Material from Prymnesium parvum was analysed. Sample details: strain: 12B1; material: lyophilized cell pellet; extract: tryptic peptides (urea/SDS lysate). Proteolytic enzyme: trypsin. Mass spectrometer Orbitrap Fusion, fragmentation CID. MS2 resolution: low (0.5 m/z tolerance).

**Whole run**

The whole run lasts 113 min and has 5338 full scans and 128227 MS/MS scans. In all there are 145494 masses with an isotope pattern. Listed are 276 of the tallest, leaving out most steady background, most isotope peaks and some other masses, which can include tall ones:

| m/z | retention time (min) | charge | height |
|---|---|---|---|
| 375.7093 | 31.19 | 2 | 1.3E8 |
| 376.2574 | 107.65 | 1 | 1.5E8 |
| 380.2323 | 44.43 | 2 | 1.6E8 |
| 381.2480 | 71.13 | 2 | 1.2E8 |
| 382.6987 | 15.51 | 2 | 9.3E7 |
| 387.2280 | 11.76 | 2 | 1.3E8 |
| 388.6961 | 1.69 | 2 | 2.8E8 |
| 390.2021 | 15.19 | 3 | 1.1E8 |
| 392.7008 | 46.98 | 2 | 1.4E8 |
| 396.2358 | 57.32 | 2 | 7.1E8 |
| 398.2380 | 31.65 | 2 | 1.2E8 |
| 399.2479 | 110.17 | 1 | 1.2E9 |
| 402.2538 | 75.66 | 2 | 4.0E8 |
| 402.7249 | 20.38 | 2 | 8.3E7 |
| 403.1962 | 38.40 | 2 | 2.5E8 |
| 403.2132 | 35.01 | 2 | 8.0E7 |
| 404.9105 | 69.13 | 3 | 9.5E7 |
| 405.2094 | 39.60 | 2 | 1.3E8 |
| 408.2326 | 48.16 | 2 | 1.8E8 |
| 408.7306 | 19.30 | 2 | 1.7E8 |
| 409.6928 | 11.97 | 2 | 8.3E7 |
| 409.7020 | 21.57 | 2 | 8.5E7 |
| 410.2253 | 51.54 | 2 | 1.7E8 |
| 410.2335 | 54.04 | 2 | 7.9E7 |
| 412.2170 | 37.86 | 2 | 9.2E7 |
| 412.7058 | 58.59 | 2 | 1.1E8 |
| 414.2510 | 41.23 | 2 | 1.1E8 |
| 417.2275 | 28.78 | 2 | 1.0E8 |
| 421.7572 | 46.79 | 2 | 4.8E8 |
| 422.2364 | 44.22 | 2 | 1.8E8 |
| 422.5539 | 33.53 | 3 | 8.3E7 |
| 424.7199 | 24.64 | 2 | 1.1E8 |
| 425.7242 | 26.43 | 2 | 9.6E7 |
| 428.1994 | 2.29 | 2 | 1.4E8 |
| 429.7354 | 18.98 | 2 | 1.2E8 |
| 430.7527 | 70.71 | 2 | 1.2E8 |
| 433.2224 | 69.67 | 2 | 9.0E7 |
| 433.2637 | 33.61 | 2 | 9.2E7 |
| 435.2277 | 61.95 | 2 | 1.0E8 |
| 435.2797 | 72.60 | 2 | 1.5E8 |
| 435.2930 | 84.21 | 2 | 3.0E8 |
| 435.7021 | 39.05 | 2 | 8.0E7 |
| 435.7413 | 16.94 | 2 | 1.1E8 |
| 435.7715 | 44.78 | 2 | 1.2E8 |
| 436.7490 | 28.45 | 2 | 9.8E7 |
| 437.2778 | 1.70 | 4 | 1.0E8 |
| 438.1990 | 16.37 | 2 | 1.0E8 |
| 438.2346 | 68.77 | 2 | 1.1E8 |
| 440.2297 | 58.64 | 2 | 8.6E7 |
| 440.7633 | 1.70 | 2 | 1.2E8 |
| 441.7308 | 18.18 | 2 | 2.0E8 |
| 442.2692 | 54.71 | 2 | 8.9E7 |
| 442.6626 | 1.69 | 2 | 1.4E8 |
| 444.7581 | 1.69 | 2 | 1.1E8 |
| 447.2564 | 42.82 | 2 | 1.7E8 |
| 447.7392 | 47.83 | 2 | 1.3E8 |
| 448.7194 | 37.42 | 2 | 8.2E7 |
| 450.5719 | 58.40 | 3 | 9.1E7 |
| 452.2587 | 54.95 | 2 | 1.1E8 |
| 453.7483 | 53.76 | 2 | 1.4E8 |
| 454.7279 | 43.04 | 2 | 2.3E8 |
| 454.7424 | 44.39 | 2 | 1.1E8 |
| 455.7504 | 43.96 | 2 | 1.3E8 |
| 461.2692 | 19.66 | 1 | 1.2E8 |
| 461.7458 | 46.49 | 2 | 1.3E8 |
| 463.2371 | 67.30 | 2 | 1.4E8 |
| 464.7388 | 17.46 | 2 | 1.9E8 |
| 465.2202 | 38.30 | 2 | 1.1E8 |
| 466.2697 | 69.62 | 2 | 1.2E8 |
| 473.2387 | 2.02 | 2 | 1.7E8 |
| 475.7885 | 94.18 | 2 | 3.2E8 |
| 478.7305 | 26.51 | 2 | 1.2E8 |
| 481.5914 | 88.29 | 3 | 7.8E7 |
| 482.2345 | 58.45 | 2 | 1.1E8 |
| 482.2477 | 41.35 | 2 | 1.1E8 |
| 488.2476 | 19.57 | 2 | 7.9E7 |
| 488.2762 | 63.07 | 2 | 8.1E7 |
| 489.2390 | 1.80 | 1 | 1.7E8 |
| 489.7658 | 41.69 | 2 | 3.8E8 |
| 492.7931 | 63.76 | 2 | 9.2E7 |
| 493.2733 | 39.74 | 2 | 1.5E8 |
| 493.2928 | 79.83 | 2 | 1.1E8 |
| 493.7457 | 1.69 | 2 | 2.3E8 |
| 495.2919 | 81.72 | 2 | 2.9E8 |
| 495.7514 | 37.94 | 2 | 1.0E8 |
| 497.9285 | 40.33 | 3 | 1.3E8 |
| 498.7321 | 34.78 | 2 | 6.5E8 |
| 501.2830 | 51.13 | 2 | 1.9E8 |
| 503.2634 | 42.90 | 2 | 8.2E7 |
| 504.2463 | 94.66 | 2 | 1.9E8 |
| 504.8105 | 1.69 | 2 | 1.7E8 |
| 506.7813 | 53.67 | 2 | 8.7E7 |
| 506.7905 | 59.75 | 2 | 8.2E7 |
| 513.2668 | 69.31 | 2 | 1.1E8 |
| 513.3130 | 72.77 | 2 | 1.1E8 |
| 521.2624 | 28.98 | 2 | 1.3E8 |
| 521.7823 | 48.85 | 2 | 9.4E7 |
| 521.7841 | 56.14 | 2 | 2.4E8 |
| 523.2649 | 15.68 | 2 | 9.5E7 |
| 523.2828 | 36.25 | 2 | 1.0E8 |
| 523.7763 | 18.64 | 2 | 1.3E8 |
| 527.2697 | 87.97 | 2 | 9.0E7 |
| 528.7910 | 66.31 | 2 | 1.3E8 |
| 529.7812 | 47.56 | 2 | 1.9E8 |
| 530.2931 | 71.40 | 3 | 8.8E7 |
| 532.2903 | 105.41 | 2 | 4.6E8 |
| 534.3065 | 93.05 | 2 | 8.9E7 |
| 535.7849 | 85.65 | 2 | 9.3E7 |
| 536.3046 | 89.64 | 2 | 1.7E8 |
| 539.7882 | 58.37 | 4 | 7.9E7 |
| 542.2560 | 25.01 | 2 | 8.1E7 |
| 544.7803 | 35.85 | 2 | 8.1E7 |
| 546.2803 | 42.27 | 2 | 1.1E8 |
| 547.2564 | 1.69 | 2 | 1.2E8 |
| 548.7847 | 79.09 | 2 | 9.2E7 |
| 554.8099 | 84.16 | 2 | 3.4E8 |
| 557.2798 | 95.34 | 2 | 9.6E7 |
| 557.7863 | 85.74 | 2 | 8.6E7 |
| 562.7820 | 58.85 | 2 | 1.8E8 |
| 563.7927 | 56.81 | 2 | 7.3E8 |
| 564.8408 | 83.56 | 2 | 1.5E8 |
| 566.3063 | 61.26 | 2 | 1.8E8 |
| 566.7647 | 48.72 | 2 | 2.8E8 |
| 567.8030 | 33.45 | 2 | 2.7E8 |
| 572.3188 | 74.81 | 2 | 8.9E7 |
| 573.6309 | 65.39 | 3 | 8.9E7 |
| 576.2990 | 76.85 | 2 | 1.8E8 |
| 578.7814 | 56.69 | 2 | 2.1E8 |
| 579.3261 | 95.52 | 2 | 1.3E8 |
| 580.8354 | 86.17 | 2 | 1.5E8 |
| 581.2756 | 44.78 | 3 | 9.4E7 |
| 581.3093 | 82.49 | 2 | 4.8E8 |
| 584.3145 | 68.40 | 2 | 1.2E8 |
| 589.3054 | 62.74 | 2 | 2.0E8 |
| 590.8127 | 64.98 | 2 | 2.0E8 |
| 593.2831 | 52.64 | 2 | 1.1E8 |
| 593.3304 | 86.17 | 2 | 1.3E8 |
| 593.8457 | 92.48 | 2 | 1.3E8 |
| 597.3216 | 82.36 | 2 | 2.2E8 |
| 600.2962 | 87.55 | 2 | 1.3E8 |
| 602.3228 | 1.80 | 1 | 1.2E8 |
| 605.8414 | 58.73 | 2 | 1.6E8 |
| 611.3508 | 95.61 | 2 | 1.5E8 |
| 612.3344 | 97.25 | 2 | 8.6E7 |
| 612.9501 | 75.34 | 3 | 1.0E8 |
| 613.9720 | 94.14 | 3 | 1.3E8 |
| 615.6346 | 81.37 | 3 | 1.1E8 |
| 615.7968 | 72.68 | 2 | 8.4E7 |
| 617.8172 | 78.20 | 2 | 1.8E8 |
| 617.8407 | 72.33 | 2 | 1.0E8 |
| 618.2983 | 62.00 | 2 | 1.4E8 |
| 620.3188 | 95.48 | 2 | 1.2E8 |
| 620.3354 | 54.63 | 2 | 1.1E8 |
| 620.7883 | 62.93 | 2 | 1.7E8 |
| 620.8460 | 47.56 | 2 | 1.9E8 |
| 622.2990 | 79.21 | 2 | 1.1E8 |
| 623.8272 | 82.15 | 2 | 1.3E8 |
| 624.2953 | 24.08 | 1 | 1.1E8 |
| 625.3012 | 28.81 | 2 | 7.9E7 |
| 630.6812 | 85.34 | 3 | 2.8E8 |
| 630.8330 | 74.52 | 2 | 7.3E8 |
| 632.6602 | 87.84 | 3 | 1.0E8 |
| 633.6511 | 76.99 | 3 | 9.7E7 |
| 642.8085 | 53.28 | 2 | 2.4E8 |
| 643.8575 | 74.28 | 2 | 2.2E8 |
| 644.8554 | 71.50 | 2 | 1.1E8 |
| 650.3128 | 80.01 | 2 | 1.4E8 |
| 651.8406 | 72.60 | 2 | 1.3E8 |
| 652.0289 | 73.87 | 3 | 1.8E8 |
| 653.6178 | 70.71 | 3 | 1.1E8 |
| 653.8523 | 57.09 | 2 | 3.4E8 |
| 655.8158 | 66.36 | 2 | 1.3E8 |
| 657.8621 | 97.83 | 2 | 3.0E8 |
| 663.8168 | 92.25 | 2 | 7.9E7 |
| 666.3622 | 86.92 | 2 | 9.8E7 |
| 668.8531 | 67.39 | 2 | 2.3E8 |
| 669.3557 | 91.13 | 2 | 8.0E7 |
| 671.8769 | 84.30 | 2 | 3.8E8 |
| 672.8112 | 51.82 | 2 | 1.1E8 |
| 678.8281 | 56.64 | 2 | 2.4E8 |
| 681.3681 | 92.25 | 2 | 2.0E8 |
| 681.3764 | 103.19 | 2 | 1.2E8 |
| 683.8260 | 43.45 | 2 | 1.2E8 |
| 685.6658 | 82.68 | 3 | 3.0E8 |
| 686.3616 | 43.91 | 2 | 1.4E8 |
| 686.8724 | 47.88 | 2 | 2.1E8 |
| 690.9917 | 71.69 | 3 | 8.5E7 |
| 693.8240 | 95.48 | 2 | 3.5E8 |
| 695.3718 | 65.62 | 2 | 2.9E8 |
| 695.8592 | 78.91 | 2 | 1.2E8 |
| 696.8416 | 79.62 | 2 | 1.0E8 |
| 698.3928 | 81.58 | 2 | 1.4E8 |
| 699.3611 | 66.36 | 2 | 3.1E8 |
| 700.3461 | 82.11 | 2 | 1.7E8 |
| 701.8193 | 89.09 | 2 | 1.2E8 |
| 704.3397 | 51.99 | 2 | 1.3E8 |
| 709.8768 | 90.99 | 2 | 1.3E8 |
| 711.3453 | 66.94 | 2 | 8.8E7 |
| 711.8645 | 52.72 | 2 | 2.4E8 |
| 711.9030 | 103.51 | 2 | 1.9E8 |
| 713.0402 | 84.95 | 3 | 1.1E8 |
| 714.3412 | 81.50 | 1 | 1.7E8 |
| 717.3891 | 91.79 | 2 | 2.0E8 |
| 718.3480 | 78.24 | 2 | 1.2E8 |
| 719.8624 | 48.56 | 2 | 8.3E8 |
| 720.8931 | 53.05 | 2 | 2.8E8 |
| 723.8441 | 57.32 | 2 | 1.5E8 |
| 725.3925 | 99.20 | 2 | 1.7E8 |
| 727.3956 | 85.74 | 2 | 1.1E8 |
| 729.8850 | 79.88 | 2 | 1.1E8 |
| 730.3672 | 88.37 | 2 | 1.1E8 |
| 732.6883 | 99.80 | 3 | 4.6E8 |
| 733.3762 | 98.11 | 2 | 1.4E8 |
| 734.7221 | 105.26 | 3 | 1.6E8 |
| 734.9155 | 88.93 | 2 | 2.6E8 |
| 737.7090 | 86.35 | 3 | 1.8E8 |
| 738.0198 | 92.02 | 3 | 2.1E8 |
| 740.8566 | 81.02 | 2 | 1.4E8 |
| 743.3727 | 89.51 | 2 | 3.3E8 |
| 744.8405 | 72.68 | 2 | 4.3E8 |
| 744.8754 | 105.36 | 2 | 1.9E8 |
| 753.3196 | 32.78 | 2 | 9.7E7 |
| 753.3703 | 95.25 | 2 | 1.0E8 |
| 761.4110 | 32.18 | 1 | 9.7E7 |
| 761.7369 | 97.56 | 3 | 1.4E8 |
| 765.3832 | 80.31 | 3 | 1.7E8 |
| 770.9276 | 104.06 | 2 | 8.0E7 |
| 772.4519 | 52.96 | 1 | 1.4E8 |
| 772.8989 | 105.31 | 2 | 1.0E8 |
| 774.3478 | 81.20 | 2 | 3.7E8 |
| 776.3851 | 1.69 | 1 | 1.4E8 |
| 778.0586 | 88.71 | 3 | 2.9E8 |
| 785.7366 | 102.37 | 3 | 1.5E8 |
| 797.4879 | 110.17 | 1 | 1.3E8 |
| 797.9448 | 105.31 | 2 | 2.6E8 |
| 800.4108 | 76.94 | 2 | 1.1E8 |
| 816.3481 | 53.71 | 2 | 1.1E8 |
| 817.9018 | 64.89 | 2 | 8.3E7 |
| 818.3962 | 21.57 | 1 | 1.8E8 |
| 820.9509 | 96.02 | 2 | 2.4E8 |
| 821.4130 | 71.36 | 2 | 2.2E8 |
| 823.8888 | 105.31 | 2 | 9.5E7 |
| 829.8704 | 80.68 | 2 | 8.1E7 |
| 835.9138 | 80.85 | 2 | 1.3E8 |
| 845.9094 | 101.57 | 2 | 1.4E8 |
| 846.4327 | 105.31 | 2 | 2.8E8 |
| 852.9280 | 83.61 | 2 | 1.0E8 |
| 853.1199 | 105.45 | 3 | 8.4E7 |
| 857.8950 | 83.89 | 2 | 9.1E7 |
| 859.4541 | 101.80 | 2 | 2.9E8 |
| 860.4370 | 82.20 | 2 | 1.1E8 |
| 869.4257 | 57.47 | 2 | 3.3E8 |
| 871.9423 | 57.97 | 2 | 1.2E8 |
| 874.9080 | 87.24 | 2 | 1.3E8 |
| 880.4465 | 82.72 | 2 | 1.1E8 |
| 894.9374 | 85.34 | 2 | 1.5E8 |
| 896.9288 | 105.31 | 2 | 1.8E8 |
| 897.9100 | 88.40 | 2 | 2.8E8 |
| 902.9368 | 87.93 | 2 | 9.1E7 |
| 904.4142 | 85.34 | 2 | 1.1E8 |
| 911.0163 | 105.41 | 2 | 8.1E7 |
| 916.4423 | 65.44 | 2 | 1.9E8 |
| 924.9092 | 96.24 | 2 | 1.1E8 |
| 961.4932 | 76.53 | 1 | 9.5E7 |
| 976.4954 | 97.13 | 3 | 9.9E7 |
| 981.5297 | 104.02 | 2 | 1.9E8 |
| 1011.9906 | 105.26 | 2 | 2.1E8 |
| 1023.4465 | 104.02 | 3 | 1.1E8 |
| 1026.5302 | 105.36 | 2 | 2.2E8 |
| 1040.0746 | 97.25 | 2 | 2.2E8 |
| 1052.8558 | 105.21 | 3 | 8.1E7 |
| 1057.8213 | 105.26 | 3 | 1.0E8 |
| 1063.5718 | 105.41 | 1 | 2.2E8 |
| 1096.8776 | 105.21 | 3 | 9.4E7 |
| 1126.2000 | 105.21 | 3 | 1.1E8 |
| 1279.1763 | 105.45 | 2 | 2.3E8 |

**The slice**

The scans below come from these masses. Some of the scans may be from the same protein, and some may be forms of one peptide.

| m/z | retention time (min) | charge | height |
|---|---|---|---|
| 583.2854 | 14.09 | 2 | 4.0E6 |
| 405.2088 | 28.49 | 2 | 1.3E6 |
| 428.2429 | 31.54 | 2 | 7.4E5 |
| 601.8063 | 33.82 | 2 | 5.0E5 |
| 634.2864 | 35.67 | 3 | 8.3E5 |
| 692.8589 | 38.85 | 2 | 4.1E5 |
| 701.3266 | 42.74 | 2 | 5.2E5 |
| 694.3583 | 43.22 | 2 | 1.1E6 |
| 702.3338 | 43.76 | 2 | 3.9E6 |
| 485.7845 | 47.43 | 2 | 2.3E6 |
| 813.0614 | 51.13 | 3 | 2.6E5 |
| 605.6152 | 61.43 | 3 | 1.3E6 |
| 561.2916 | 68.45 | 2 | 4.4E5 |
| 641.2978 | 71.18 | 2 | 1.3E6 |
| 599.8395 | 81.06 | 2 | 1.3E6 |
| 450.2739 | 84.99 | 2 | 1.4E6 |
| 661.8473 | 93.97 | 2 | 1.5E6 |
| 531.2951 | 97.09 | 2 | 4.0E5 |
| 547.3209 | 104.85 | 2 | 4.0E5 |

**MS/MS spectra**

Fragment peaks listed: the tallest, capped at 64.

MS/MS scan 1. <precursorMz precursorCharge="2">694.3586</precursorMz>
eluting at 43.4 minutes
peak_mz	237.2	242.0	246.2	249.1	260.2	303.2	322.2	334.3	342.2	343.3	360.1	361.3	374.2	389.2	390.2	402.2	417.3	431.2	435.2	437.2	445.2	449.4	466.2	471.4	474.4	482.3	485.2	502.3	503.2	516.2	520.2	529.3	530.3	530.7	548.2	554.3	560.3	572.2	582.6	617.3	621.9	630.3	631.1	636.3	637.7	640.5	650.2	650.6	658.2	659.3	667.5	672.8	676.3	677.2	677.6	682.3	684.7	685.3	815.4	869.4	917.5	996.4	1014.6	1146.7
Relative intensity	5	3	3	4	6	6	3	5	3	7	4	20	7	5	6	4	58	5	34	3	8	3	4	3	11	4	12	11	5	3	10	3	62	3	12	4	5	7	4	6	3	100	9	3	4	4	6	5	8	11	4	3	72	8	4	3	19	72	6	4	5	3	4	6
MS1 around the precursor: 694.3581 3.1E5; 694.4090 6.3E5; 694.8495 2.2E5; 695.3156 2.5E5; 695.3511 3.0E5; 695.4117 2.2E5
Best match: LQTQEETLAQAR 0.90
From: At4g15545-like C-terminal domain-containing protein (AB1Y20_017622, A0AB34JNP7)
Matched peaks:
- 242.0: b2
- 246.2: y2
- 343.3: b3
- 374.2: y3
- 445.2: y4
- 572.2: a5
- 659.3: y6
- 685.3: precursor-H2O++
- 917.5: y8
- 996.4: b9-H2O
- 1014.6: b9

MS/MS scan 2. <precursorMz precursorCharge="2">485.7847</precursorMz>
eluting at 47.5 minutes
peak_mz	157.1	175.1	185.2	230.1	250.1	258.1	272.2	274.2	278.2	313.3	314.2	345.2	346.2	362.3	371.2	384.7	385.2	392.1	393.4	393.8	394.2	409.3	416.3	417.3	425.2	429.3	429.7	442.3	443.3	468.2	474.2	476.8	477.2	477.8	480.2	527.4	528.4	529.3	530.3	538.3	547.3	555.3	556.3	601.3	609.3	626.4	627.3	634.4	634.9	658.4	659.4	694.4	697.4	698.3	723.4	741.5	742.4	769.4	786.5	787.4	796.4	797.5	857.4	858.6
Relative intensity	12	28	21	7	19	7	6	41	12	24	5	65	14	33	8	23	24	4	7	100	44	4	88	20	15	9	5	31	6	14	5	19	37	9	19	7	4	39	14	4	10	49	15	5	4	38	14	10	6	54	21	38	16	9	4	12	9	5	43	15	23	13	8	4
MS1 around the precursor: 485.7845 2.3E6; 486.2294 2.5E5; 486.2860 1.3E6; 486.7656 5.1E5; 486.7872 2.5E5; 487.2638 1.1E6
Best match: LAQELAAVR 0.99
From: FAD-binding domain-containing protein (AB1Y20_014812, A0AB34IBZ7)
Matched peaks:
- 157.1: a2 or y1-H2O
- 175.1: y1
- 185.2: b2
- 274.2: y2
- 313.3: b3
- 345.2: y3
- 393.8: y7++
- 416.3: y4
- 417.3: y4 M+1
- 425.2: b4-NH3
- 429.3: y8++
- 442.3: b4
- 443.3: b4 M+1
- 476.8: precursor-H2O++
- 527.4: a5
- 529.3: y5
- 530.3: y5 M+1
- 538.3: b5-NH3
- 555.3: b5
- 556.3: b5 M+1
- 609.3: b6-NH3
- 626.4: b6
- 627.3: b6 M+1
- 658.4: y6
- 659.4: y6 M+1
- 697.4: b7
- 698.3: b7 M+1
- 769.4: y7-NH3
- 786.5: y7
- 787.4: y7 M+1
- 796.4: b8
- 797.5: b8 M+1
- 857.4: y8
- 858.6: y8 M+1

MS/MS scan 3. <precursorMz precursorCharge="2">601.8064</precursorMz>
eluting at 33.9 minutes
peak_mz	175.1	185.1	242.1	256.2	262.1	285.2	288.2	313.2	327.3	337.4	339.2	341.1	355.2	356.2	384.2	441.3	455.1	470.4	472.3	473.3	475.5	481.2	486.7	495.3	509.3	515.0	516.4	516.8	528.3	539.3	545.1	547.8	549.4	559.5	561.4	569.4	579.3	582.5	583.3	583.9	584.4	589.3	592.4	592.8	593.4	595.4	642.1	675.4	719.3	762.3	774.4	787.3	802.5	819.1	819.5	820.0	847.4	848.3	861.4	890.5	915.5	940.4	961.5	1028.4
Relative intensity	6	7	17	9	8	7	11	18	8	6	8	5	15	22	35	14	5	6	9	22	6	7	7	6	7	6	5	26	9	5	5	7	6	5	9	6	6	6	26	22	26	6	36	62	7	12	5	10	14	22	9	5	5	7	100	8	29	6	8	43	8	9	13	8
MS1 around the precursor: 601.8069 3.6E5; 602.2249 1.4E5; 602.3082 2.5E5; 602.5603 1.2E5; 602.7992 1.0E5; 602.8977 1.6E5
Best match: GLAAAGSNDGTIR 0.99
From: Uncharacterized protein (AB1Y20_019321, A0AB34JTZ9)
Matched peaks:
- 175.1: y1
- 242.1: b3
- 285.2: a4
- 288.2: y2
- 313.2: b4
- 356.2: a5
- 384.2: b5
- 441.3: b6
- 472.3: y10-H2O++
- 516.8: y11++
- 528.3: b7
- 561.4: y5
- 592.8: precursor-H2O++
- 675.4: y6
- 762.3: y7
- 819.5: y8
- 890.5: y9
- 915.5: b11
- 961.5: y10

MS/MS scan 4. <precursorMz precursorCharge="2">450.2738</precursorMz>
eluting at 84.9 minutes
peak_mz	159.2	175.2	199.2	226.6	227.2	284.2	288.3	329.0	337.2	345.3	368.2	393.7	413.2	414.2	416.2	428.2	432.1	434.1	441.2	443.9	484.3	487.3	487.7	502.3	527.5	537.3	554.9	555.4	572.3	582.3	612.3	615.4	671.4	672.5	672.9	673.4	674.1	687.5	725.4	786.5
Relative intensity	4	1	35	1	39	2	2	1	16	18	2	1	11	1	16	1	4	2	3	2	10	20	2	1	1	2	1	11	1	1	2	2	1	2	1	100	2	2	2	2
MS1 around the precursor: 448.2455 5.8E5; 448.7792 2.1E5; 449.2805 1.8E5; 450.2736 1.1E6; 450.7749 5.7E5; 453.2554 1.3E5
Best match: LLWAAGLR 0.99
From: Beta-galactosidase (AB1Y20_000750, A0AB34K5P6)
Matched peaks:
- 159.2: W immonium
- 199.2: a2
- 227.2: b2
- 337.2: y6++
- 345.3: y3
- 413.2: b3
- 414.2: b3 M+1
- 416.2: y4
- 441.2: precursor-H2O++
- 484.3: b4
- 487.3: y5
- 537.3: b5-H2O
- 555.4: b5
- 673.4: y6

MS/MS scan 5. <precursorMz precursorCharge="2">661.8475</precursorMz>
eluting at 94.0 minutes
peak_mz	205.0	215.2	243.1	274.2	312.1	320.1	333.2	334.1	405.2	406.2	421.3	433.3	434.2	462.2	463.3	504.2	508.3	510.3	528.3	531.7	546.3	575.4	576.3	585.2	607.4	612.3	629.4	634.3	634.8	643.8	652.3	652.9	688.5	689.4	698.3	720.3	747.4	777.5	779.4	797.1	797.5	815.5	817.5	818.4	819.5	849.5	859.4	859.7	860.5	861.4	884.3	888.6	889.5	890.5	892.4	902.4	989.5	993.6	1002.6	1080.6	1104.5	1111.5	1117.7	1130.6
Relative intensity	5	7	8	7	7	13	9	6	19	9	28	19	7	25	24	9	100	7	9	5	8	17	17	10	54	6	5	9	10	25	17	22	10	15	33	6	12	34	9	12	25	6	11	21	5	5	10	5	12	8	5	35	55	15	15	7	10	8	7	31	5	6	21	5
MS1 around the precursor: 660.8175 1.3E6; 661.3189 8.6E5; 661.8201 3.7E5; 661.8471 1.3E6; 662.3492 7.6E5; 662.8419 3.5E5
Best match: ELSTDGLVSFVR 0.99
From: Thioredoxin domain-containing protein (AB1Y20_023720, A0AB34JF43)
Matched peaks:
- 215.2: a2
- 243.1: b2
- 274.2: y2
- 312.1: b3-H2O
- 421.3: y3
- 508.3: y4
- 528.3: b5-H2O
- 546.3: b5
- 585.2: b6-H2O
- 607.4: y5
- 652.9: precursor-H2O++
- 698.3: b7-H2O
- 720.3: y6
- 777.5: y7
- 815.5: b8
- 884.3: b9-H2O
- 892.4: y8
- 902.4: b9
- 993.6: y9
- 1080.6: y10
- 1130.6: b11-H2O

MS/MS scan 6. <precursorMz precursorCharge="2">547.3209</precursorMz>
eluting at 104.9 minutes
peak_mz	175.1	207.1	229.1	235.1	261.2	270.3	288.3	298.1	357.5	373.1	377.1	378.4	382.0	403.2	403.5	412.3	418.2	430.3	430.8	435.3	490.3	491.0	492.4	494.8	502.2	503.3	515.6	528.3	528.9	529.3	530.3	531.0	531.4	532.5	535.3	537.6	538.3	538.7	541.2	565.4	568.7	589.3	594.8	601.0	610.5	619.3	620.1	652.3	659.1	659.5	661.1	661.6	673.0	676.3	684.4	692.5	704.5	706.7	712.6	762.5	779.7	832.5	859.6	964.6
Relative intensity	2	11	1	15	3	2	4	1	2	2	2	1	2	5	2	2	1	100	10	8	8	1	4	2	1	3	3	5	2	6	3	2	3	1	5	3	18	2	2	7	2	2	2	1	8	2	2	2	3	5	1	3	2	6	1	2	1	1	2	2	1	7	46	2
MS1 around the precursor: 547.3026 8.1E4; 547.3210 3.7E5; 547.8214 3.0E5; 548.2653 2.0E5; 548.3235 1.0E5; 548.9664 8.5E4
Best match: AYPTLLFLR 0.98
From: Thioredoxin domain-containing protein (AB1Y20_023720, A0AB34JF43)
Matched peaks:
- 207.1: a2
- 235.1: b2
- 288.3: y2
- 430.3: y7++
- 435.3: y3
- 528.3: b5-H2O
- 538.3: precursor-H2O++
- 659.5: b6
- 661.6: y5
- 762.5: y6
- 859.6: y7

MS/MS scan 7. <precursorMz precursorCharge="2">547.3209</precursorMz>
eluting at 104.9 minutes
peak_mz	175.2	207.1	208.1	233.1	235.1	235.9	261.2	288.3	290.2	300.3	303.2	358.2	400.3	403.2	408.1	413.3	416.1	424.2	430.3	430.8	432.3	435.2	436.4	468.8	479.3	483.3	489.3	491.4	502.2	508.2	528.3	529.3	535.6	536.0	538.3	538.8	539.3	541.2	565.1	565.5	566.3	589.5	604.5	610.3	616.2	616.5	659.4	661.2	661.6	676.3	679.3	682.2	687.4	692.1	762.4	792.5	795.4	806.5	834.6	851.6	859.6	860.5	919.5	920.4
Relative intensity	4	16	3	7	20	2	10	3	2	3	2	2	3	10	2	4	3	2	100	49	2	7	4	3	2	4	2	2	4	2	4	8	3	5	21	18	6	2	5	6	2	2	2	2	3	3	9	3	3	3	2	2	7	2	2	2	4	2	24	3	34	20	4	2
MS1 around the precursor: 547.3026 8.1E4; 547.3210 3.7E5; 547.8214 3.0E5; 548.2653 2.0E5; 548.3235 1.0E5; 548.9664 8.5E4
Same precursor as scan 6 and at about the same time. Shared peaks include scan 6's b2, b6, y2, y3, y6, y7 and y7++.
Best match: AYPTLLFLR 0.99
From: Thioredoxin domain-containing protein (AB1Y20_023720, A0AB34JF43)
Matched peaks:
- 175.2: y1
- 207.1: a2
- 235.1: b2
- 288.3: y2
- 430.3: y7++
- 435.2: y3
- 528.3: b5-H2O
- 538.3: precursor-H2O++
- 659.4: b6
- 762.4: y6
- 806.5: b7
- 859.6: y7
- 860.5: y7 M+1
- 919.5: b8
- 920.4: b8 M+1

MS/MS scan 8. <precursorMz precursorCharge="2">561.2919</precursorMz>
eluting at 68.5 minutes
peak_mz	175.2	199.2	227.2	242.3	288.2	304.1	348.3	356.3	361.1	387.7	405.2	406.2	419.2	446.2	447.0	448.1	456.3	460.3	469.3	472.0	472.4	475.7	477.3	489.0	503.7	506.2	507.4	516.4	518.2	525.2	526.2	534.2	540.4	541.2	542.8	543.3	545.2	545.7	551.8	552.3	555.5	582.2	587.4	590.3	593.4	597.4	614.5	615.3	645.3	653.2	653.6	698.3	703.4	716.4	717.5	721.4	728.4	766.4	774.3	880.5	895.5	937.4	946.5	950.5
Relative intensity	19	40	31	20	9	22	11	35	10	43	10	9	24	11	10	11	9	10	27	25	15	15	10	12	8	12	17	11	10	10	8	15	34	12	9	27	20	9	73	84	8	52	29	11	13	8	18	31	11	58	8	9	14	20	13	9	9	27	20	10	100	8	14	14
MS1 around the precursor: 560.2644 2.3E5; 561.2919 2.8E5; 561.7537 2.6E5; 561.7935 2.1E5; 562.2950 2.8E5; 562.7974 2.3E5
Best match: LIEIAYDER 0.99
From: At4g15545-like C-terminal domain-containing protein (AB1Y20_017622, A0AB34JNP7)
Matched peaks:
- 175.2: y1
- 199.2: a2
- 227.2: b2
- 304.1: y2
- 356.3: b3
- 419.2: y3
- 469.3: b4
- 540.4: b5
- 541.2: b5 M+1
- 552.3: precursor-H2O++
- 582.2: y4
- 653.2: y5
- 703.4: b6
- 766.4: y6
- 895.5: y7

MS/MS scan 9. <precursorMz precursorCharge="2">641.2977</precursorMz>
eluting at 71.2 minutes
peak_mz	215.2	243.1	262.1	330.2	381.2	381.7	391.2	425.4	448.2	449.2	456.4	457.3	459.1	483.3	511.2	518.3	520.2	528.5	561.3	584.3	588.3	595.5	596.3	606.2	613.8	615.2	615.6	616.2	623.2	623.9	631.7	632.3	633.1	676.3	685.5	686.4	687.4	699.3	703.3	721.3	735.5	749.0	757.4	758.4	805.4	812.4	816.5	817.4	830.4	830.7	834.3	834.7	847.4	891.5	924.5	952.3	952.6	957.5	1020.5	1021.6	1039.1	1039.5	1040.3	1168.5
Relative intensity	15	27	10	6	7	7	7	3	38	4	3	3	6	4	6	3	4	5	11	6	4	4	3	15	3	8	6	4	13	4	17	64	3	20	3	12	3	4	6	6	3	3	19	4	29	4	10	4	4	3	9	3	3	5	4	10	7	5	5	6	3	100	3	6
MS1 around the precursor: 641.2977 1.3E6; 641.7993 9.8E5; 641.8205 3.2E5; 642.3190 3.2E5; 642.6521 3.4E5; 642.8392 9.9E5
Best match: IESFEDLGESR 0.99
From: FAD-binding domain-containing protein (AB1Y20_014812, A0AB34IBZ7)
Matched peaks:
- 215.2: a2
- 243.1: b2
- 262.1: y2
- 330.2: b3
- 391.2: y3
- 448.2: y4
- 459.1: b4-H2O
- 520.2: y9++
- 561.3: y5
- 588.3: b5-H2O
- 606.2: b5
- 632.3: precursor-H2O++
- 676.3: y6
- 703.3: b6-H2O
- 721.3: b6
- 805.4: y7
- 816.5: b7-H2O
- 817.4: b7-H2O M+1
- 834.3: b7
- 891.5: b8
- 952.3: y8
- 1020.5: b9
- 1039.5: y9
- 1168.5: y10

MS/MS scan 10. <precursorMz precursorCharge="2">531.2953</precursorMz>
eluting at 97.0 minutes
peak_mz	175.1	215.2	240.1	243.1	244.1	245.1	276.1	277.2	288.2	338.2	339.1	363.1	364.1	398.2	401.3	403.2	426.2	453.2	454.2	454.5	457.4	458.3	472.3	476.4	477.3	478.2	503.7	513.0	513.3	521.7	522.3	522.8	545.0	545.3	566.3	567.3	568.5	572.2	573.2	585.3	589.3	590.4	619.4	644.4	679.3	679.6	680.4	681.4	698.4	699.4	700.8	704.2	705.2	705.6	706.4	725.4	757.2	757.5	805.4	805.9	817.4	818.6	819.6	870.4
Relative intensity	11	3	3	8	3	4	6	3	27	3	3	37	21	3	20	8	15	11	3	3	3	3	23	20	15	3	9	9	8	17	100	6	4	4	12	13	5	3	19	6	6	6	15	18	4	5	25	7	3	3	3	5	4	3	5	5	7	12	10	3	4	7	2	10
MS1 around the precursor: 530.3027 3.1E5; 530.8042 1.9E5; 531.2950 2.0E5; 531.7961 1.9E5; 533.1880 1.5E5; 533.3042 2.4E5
Best match: QQWFALIR 0.99
From: FAD-binding domain-containing protein (AB1Y20_014812, A0AB34IBZ7)
Matched peaks:
- 175.1: y1
- 240.1: b2-NH3
- 288.2: y2
- 401.3: y3
- 403.2: y6++
- 426.2: b3-NH3
- 472.3: y4
- 522.3: precursor-H2O++
- 572.2: b4-H2O
- 573.2: b4-NH3
- 590.4: b4
- 619.4: y5
- 805.4: y6
- 870.4: b7-NH3

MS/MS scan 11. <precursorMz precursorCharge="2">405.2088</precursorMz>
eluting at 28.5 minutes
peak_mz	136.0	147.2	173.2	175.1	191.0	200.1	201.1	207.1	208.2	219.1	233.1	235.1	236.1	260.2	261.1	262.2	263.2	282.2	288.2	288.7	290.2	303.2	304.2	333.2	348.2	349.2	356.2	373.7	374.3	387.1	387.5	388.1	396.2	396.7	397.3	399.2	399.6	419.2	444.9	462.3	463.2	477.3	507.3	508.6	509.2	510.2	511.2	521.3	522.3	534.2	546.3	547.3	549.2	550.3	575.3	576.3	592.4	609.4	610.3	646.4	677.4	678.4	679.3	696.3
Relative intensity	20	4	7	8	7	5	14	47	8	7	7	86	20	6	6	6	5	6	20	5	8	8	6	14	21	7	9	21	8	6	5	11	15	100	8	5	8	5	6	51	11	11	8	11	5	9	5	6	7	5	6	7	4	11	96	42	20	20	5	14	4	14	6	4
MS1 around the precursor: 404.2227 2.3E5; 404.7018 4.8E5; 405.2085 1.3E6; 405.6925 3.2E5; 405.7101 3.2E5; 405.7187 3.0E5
Best match: YAIEASR 0.99
From: Beta-galactosidase (AB1Y20_000750, A0AB34K5P6)
Matched peaks:
- 175.1: y1
- 207.1: a2
- 235.1: b2
- 262.2: y2
- 288.2: y5++
- 333.2: y3
- 348.2: b3
- 396.2: precursor-H2O++
- 462.3: y4
- 463.2: y4 M+1
- 477.3: b4
- 575.3: y5
- 576.3: y5 M+1
- 646.4: y6

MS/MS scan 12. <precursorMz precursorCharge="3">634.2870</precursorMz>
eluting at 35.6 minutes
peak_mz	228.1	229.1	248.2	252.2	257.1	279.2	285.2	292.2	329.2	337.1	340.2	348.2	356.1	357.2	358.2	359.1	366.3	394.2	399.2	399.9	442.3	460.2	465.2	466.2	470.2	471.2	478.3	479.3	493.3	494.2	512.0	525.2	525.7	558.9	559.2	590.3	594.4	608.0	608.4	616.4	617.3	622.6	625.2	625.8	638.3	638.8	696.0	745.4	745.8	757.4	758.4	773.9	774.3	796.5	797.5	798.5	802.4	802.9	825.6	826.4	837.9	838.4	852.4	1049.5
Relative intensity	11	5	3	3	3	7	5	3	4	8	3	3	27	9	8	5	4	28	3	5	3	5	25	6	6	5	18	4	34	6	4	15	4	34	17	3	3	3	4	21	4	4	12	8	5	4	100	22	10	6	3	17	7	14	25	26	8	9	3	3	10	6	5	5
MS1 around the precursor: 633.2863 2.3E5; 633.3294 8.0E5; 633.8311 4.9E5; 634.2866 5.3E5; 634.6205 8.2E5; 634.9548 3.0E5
Best match: EPAGGVDPEPTEEDPHPK 0.90
From: FAD-binding domain-containing protein (AB1Y20_014812, A0AB34IBZ7)
Matched peaks:
- 337.1: b4-H2O
- 394.2: b5-H2O
- 478.3: y4
- 479.3: y4 M+1
- 493.3: b6-H2O
- 494.2: b6-H2O M+1
- 525.2: y9++
- 558.9: y16+++
- 608.4: b7-H2O
- 638.3: y11++
- 696.0: y12++
- 745.4: y13++
- 773.9: y14++
- 802.9: y15++
- 837.9: y16++
- 852.4: b9
- 1049.5: y9

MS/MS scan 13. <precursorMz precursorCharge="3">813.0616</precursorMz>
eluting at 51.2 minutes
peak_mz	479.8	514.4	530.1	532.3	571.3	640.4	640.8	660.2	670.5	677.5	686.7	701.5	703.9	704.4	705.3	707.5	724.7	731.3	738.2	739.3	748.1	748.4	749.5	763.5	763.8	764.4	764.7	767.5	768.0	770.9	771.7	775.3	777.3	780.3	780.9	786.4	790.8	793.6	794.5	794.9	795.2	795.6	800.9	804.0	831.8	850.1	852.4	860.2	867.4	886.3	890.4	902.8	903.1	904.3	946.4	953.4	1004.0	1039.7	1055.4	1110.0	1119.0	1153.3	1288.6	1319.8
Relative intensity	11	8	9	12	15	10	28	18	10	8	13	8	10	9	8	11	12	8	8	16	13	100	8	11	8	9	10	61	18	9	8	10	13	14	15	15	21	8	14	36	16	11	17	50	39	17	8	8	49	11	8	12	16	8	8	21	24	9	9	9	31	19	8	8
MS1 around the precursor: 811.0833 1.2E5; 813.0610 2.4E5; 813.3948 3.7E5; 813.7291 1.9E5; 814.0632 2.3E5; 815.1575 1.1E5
Best match: TVETTTAAEPSAEGAHLEAGAQPAK 0.99
From: ubiquitinyl hydrolase 1 (AB1Y20_003881, A0AB34J7J5)
Matched peaks:
- 479.8: y15+++
- 514.4: y5
- 532.3: b5
- 571.3: y6
- 704.4: b7
- 767.5: y16++
- 775.3: b8
- 777.3: b16++
- 831.8: y17++
- 867.4: y18++
- 886.3: b9-H2O
- 903.1: y19++
- 953.4: y20++ or b20-H2O++
- 1004.0: y21++
- 1119.0: y23++
- 1288.6: b13

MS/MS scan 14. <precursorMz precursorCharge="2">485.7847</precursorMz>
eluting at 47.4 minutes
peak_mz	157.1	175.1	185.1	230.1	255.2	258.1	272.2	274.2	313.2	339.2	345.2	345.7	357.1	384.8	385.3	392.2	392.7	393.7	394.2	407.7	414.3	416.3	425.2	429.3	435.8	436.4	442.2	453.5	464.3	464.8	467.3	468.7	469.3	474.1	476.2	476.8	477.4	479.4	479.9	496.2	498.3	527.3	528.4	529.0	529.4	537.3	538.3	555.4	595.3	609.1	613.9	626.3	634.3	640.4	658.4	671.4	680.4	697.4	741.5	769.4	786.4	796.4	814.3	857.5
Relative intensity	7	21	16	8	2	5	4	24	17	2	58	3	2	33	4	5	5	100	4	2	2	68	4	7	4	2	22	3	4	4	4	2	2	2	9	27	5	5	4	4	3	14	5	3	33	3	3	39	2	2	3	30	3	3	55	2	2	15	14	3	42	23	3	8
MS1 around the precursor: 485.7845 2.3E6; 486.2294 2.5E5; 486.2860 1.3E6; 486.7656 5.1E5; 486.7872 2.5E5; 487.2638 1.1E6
The same precursor as scan 2 and at about the same time. Shared peaks include that scan's y3, y4, y5, y6, y7, y7++, y8 and y8++.
Best match: LAQELAAVR 0.99
From: FAD-binding domain-containing protein (AB1Y20_014812, A0AB34IBZ7)
Matched peaks:
- 175.1: y1
- 185.1: b2
- 274.2: y2
- 313.2: b3
- 345.2: y3
- 393.7: y7++
- 416.3: y4
- 425.2: b4-NH3
- 429.3: y8++
- 442.2: b4
- 476.8: precursor-H2O++
- 527.3: a5
- 529.4: y5
- 537.3: b5-H2O
- 538.3: b5-NH3
- 555.4: b5
- 626.3: b6
- 640.4: y6-H2O
- 658.4: y6
- 680.4: b7-NH3
- 697.4: b7
- 769.4: y7-NH3
- 786.4: y7
- 796.4: b8
- 857.5: y8

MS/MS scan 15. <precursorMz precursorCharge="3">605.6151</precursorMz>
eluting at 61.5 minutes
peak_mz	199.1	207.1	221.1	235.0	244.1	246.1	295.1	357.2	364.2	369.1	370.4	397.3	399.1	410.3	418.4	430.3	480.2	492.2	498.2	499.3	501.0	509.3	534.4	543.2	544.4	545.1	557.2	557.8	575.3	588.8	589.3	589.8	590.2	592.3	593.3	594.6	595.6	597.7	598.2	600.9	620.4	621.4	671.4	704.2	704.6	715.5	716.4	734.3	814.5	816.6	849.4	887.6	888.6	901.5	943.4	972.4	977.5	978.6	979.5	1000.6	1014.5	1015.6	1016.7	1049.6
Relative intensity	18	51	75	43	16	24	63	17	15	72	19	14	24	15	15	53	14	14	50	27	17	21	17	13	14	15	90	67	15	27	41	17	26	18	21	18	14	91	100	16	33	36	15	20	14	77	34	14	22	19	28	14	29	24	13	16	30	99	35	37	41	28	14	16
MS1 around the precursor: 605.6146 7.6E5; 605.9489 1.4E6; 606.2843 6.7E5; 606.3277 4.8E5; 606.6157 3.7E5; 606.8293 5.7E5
Best match: not identified

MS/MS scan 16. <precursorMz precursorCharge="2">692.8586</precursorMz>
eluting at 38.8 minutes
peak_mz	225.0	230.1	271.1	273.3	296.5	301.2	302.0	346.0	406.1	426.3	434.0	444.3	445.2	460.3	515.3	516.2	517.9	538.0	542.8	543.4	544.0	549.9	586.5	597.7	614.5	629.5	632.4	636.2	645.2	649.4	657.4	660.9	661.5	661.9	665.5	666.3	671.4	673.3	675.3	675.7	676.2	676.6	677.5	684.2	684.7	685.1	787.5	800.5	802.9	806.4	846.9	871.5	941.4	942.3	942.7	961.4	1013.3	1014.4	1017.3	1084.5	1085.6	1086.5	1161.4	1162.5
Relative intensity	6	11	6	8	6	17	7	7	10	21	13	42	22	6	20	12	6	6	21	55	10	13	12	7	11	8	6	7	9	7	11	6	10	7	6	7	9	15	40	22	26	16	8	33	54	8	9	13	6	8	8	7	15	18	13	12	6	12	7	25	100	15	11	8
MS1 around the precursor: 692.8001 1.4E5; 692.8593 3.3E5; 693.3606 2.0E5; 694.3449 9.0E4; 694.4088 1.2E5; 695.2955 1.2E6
Best match: SAAAPSGGLSAAPTAR 0.90
From: Uncharacterized protein (AB1Y20_019321, A0AB34JTZ9)
Matched peaks:
- 230.1: b3
- 301.2: b4
- 426.3: y4-H2O
- 444.3: y4
- 515.3: y5
- 542.8: y12++
- 586.5: y6
- 649.4: y15++
- 673.3: y7
- 684.2: precursor-H2O++
- 684.7: precursor-NH3++
- 941.4: b12
- 1084.5: y12

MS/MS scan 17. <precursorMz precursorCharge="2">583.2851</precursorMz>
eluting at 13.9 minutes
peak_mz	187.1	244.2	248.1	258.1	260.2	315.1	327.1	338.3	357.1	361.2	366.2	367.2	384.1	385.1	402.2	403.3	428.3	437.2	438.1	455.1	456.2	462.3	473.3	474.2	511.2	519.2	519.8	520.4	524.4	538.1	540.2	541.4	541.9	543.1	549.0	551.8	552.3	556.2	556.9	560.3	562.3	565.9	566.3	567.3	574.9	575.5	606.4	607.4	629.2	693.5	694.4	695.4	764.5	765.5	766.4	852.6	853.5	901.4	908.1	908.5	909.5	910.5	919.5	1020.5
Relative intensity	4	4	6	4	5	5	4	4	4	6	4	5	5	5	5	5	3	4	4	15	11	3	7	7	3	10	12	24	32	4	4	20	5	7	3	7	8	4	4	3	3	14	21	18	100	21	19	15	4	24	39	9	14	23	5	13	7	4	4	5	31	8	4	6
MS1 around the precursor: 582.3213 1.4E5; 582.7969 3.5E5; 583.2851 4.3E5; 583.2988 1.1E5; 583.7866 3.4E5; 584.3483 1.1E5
Best match: unknown

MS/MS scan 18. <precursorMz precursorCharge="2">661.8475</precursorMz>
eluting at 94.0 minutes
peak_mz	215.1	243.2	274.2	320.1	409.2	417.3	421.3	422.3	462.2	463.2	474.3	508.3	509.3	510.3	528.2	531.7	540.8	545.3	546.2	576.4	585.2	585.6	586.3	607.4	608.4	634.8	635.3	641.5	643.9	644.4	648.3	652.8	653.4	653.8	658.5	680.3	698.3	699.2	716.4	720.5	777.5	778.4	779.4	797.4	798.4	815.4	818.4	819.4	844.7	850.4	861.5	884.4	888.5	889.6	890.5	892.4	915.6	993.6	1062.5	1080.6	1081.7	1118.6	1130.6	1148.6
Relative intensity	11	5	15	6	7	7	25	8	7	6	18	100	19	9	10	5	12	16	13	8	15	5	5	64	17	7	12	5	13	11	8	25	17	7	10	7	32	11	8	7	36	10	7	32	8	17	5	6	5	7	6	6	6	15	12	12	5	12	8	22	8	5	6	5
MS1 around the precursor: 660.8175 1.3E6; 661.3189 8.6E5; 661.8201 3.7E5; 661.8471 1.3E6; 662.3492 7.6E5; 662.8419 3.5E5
The same precursor as scan 5 and at about the same time. The peaks in common include scan 5's y3, y4, y5, y6, y7, y8, y9 and y10.
Best match: ELSTDGLVSFVR 0.99
From: Thioredoxin domain-containing protein (AB1Y20_023720, A0AB34JF43)
Matched peaks:
- 215.1: a2
- 243.2: b2
- 274.2: y2
- 421.3: y3
- 422.3: y3 M+1
- 508.3: y4
- 509.3: y4 M+1
- 528.2: b5-H2O
- 540.8: y10++
- 585.2: b6-H2O
- 607.4: y5
- 608.4: y5 M+1
- 652.8: precursor-H2O++
- 698.3: b7-H2O
- 699.2: b7-H2O M+1
- 716.4: b7
- 720.5: y6
- 777.5: y7
- 778.4: y7 M+1
- 797.4: b8-H2O
- 798.4: b8-H2O M+1
- 815.4: b8
- 884.4: b9-H2O
- 892.4: y8
- 993.6: y9
- 1062.5: y10-H2O
- 1080.6: y10
- 1081.7: y10 M+1
- 1130.6: b11-H2O
- 1148.6: b11

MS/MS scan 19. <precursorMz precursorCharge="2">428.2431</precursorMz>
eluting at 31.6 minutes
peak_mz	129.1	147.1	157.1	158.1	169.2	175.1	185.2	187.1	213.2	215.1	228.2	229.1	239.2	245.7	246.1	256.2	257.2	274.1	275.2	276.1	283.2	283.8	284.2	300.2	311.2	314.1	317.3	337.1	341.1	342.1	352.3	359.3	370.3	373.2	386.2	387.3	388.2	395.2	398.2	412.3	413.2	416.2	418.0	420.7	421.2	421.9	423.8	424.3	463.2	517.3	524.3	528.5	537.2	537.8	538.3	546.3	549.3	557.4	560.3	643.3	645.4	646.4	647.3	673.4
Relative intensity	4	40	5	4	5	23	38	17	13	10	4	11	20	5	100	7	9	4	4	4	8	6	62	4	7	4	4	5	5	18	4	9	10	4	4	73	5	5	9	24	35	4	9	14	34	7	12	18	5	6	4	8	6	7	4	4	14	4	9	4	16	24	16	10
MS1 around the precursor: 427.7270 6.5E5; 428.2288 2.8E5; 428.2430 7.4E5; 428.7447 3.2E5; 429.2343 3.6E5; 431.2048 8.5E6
Best match: unknown

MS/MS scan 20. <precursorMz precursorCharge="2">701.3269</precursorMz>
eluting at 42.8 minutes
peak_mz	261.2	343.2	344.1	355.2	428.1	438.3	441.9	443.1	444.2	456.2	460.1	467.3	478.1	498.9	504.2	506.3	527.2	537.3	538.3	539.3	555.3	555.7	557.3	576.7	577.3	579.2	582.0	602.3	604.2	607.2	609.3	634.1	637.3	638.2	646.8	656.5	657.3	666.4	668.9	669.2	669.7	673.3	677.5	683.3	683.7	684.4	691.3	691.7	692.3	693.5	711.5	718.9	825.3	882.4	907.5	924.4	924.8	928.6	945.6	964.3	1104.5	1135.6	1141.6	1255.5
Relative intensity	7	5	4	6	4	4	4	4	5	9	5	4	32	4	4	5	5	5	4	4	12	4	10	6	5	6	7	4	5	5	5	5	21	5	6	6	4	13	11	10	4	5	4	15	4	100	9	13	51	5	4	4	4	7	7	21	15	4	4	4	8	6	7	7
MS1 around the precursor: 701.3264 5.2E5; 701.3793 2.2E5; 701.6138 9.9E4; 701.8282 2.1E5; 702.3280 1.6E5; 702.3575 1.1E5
Best match: ILAGGNGQGGVGC[Carbamidomethyl]GGQ 0.99
From: Uncharacterized protein (AB1Y20_004502, A0AB34IYX7)
Matched peaks:
- 261.2: y3
- 355.2: b4
- 478.1: y5
- 555.3: a7
- 577.3: y6
- 691.3: y8
- 692.3: precursor-H2O++
- 711.5: b8
- 825.3: b10
- 907.5: b11-NH3
- 924.4: b11
- 1104.5: y13
- 1141.6: b13

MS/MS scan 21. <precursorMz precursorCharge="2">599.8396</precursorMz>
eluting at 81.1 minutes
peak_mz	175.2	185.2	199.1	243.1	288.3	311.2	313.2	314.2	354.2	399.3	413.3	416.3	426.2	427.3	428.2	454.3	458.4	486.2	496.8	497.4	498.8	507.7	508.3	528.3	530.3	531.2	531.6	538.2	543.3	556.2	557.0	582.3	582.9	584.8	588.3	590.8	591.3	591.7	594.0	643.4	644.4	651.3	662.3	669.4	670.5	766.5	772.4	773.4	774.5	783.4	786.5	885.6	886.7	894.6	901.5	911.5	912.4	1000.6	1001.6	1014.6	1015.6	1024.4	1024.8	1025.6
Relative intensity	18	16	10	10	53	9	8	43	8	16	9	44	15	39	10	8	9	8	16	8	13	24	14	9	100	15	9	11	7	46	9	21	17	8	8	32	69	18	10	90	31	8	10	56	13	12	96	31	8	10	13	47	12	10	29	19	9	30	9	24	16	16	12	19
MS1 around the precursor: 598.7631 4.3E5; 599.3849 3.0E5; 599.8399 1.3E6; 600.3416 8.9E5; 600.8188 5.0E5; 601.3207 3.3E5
Best match: LAELELNQLR 0.99
From: At4g15545-like C-terminal domain-containing protein (AB1Y20_017622, A0AB34JNP7)
Matched peaks:
- 175.2: y1
- 185.2: b2
- 288.3: y2
- 314.2: b3
- 399.3: a4 or y3-NH3
- 416.3: y3
- 427.3: b4
- 428.2: b4 M+1
- 528.3: a5
- 530.3: y4
- 531.2: y4 M+1
- 543.3: y9++
- 556.2: b5
- 591.3: precursor-H2O++
- 643.4: y5
- 644.4: y5 M+1
- 651.3: b6-H2O
- 669.4: b6
- 670.5: b6 M+1
- 772.4: y6
- 773.4: y6 M+1
- 783.4: b7
- 885.6: y7
- 886.7: y7 M+1
- 911.5: b8
- 912.4: b8 M+1
- 1014.6: y8
- 1015.6: y8 M+1

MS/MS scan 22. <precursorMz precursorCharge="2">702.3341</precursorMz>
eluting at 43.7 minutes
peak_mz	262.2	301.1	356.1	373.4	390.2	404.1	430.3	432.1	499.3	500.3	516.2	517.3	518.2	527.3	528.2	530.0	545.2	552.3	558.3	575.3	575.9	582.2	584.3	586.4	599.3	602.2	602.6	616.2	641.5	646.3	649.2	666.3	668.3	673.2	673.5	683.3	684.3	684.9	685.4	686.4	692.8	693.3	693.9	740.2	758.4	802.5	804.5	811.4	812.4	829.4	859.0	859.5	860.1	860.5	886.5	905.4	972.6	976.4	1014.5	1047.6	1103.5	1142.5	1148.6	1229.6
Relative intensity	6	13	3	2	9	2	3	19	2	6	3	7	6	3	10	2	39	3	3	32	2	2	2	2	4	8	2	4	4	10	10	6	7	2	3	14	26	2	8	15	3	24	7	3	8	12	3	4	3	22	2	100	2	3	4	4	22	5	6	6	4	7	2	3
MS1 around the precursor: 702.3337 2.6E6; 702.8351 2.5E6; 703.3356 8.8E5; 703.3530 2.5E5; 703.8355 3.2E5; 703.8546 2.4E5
Best match: unidentified

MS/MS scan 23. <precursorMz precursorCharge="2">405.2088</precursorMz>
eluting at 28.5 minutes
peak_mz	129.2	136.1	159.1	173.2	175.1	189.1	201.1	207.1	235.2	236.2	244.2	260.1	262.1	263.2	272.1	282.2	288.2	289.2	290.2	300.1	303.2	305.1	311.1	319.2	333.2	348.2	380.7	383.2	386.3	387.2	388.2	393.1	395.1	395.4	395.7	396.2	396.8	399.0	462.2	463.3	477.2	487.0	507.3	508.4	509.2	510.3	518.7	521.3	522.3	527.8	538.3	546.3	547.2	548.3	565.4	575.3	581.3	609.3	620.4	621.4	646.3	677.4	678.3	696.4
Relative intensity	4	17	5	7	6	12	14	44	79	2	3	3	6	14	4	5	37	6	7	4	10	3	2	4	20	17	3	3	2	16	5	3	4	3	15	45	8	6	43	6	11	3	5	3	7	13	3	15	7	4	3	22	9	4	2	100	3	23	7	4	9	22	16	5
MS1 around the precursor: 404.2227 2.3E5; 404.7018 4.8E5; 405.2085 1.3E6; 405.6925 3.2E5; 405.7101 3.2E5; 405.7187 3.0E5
The same precursor as scan 11 and at about the same time. Recurring here: that scan's b4, y1, y2, y3, y4, y5, y5++ and y6.
Best match: YAIEASR 0.99
From: Beta-galactosidase (AB1Y20_000750, A0AB34K5P6)
Matched peaks:
- 175.1: y1
- 207.1: a2
- 235.2: b2
- 244.2: y2-H2O
- 262.1: y2
- 288.2: y5++
- 333.2: y3
- 348.2: b3
- 396.2: precursor-H2O++
- 462.2: y4
- 463.3: y4 M+1
- 477.2: b4
- 548.3: b5
- 575.3: y5
- 646.3: y6

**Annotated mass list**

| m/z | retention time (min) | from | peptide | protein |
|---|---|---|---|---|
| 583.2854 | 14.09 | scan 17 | unknown | - |
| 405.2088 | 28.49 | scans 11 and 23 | YAIEASR | Beta-galactosidase (A0AB34K5P6) |
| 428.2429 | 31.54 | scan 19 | unknown | - |
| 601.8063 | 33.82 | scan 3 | GLAAAGSNDGTIR | Uncharacterized protein (A0AB34JTZ9) |
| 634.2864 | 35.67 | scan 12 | EPAGGVDPEPTEEDPHPK | FAD-binding domain-containing protein (A0AB34IBZ7) |
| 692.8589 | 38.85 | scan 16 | SAAAPSGGLSAAPTAR | Uncharacterized protein (A0AB34JTZ9) |
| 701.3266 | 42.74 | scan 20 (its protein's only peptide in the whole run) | ILAGGNGQGGVGC[Carbamidomethyl]GGQ | Uncharacterized protein (A0AB34IYX7) (rests on one peptide) |
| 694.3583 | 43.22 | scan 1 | LQTQEETLAQAR | At4g15545-like C-terminal domain-containing protein (A0AB34JNP7) |
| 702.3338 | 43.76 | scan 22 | unknown | - |
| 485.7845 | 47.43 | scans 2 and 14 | LAQELAAVR | FAD-binding domain-containing protein (A0AB34IBZ7) |
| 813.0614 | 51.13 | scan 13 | TVETTTAAEPSAEGAHLEAGAQPAK | ubiquitinyl hydrolase 1 (A0AB34J7J5) |
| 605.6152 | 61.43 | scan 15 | unknown | - |
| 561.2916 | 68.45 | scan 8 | LIEIAYDER | At4g15545-like C-terminal domain-containing protein (A0AB34JNP7) |
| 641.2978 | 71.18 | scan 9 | IESFEDLGESR | FAD-binding domain-containing protein (A0AB34IBZ7) |
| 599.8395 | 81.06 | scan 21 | LAELELNQLR | At4g15545-like C-terminal domain-containing protein (A0AB34JNP7) |
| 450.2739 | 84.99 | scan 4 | LLWAAGLR | Beta-galactosidase (A0AB34K5P6) |
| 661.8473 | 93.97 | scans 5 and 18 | ELSTDGLVSFVR | Thioredoxin domain-containing protein (A0AB34JF43) |
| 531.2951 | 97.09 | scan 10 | QQWFALIR | FAD-binding domain-containing protein (A0AB34IBZ7) |
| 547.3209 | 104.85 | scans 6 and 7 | AYPTLLFLR | Thioredoxin domain-containing protein (A0AB34JF43) |

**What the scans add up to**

- Scans 1, 8 and 21: 3 peptides of At4g15545-like C-terminal domain-containing protein (AB1Y20_017622, A0AB34JNP7). These scans cover residues 20-28, 31-40 and 257-268 of its 292 residues.
- Scans 2, 9, 10, 12 and 14: 4 peptides of FAD-binding domain-containing protein (AB1Y20_014812, A0AB34IBZ7). These scans cover residues 285-295, 411-436 and 529-537 of its 607 residues.
- Scans 3 and 16: 2 peptides of Uncharacterized protein (AB1Y20_019321, A0AB34JTZ9). These scans cover residues 213-228 and 551-563 of its 659 residues.
- Scans 4, 11 and 23: 2 peptides of Beta-galactosidase (AB1Y20_000750, A0AB34K5P6). These scans cover residues 44-51 and 204-210 of its 214 residues.
- Scans 5, 6, 7 and 18: 2 peptides of Thioredoxin domain-containing protein (AB1Y20_023720, A0AB34JF43). These scans cover residues 111-119 and 332-343 of its 498 residues.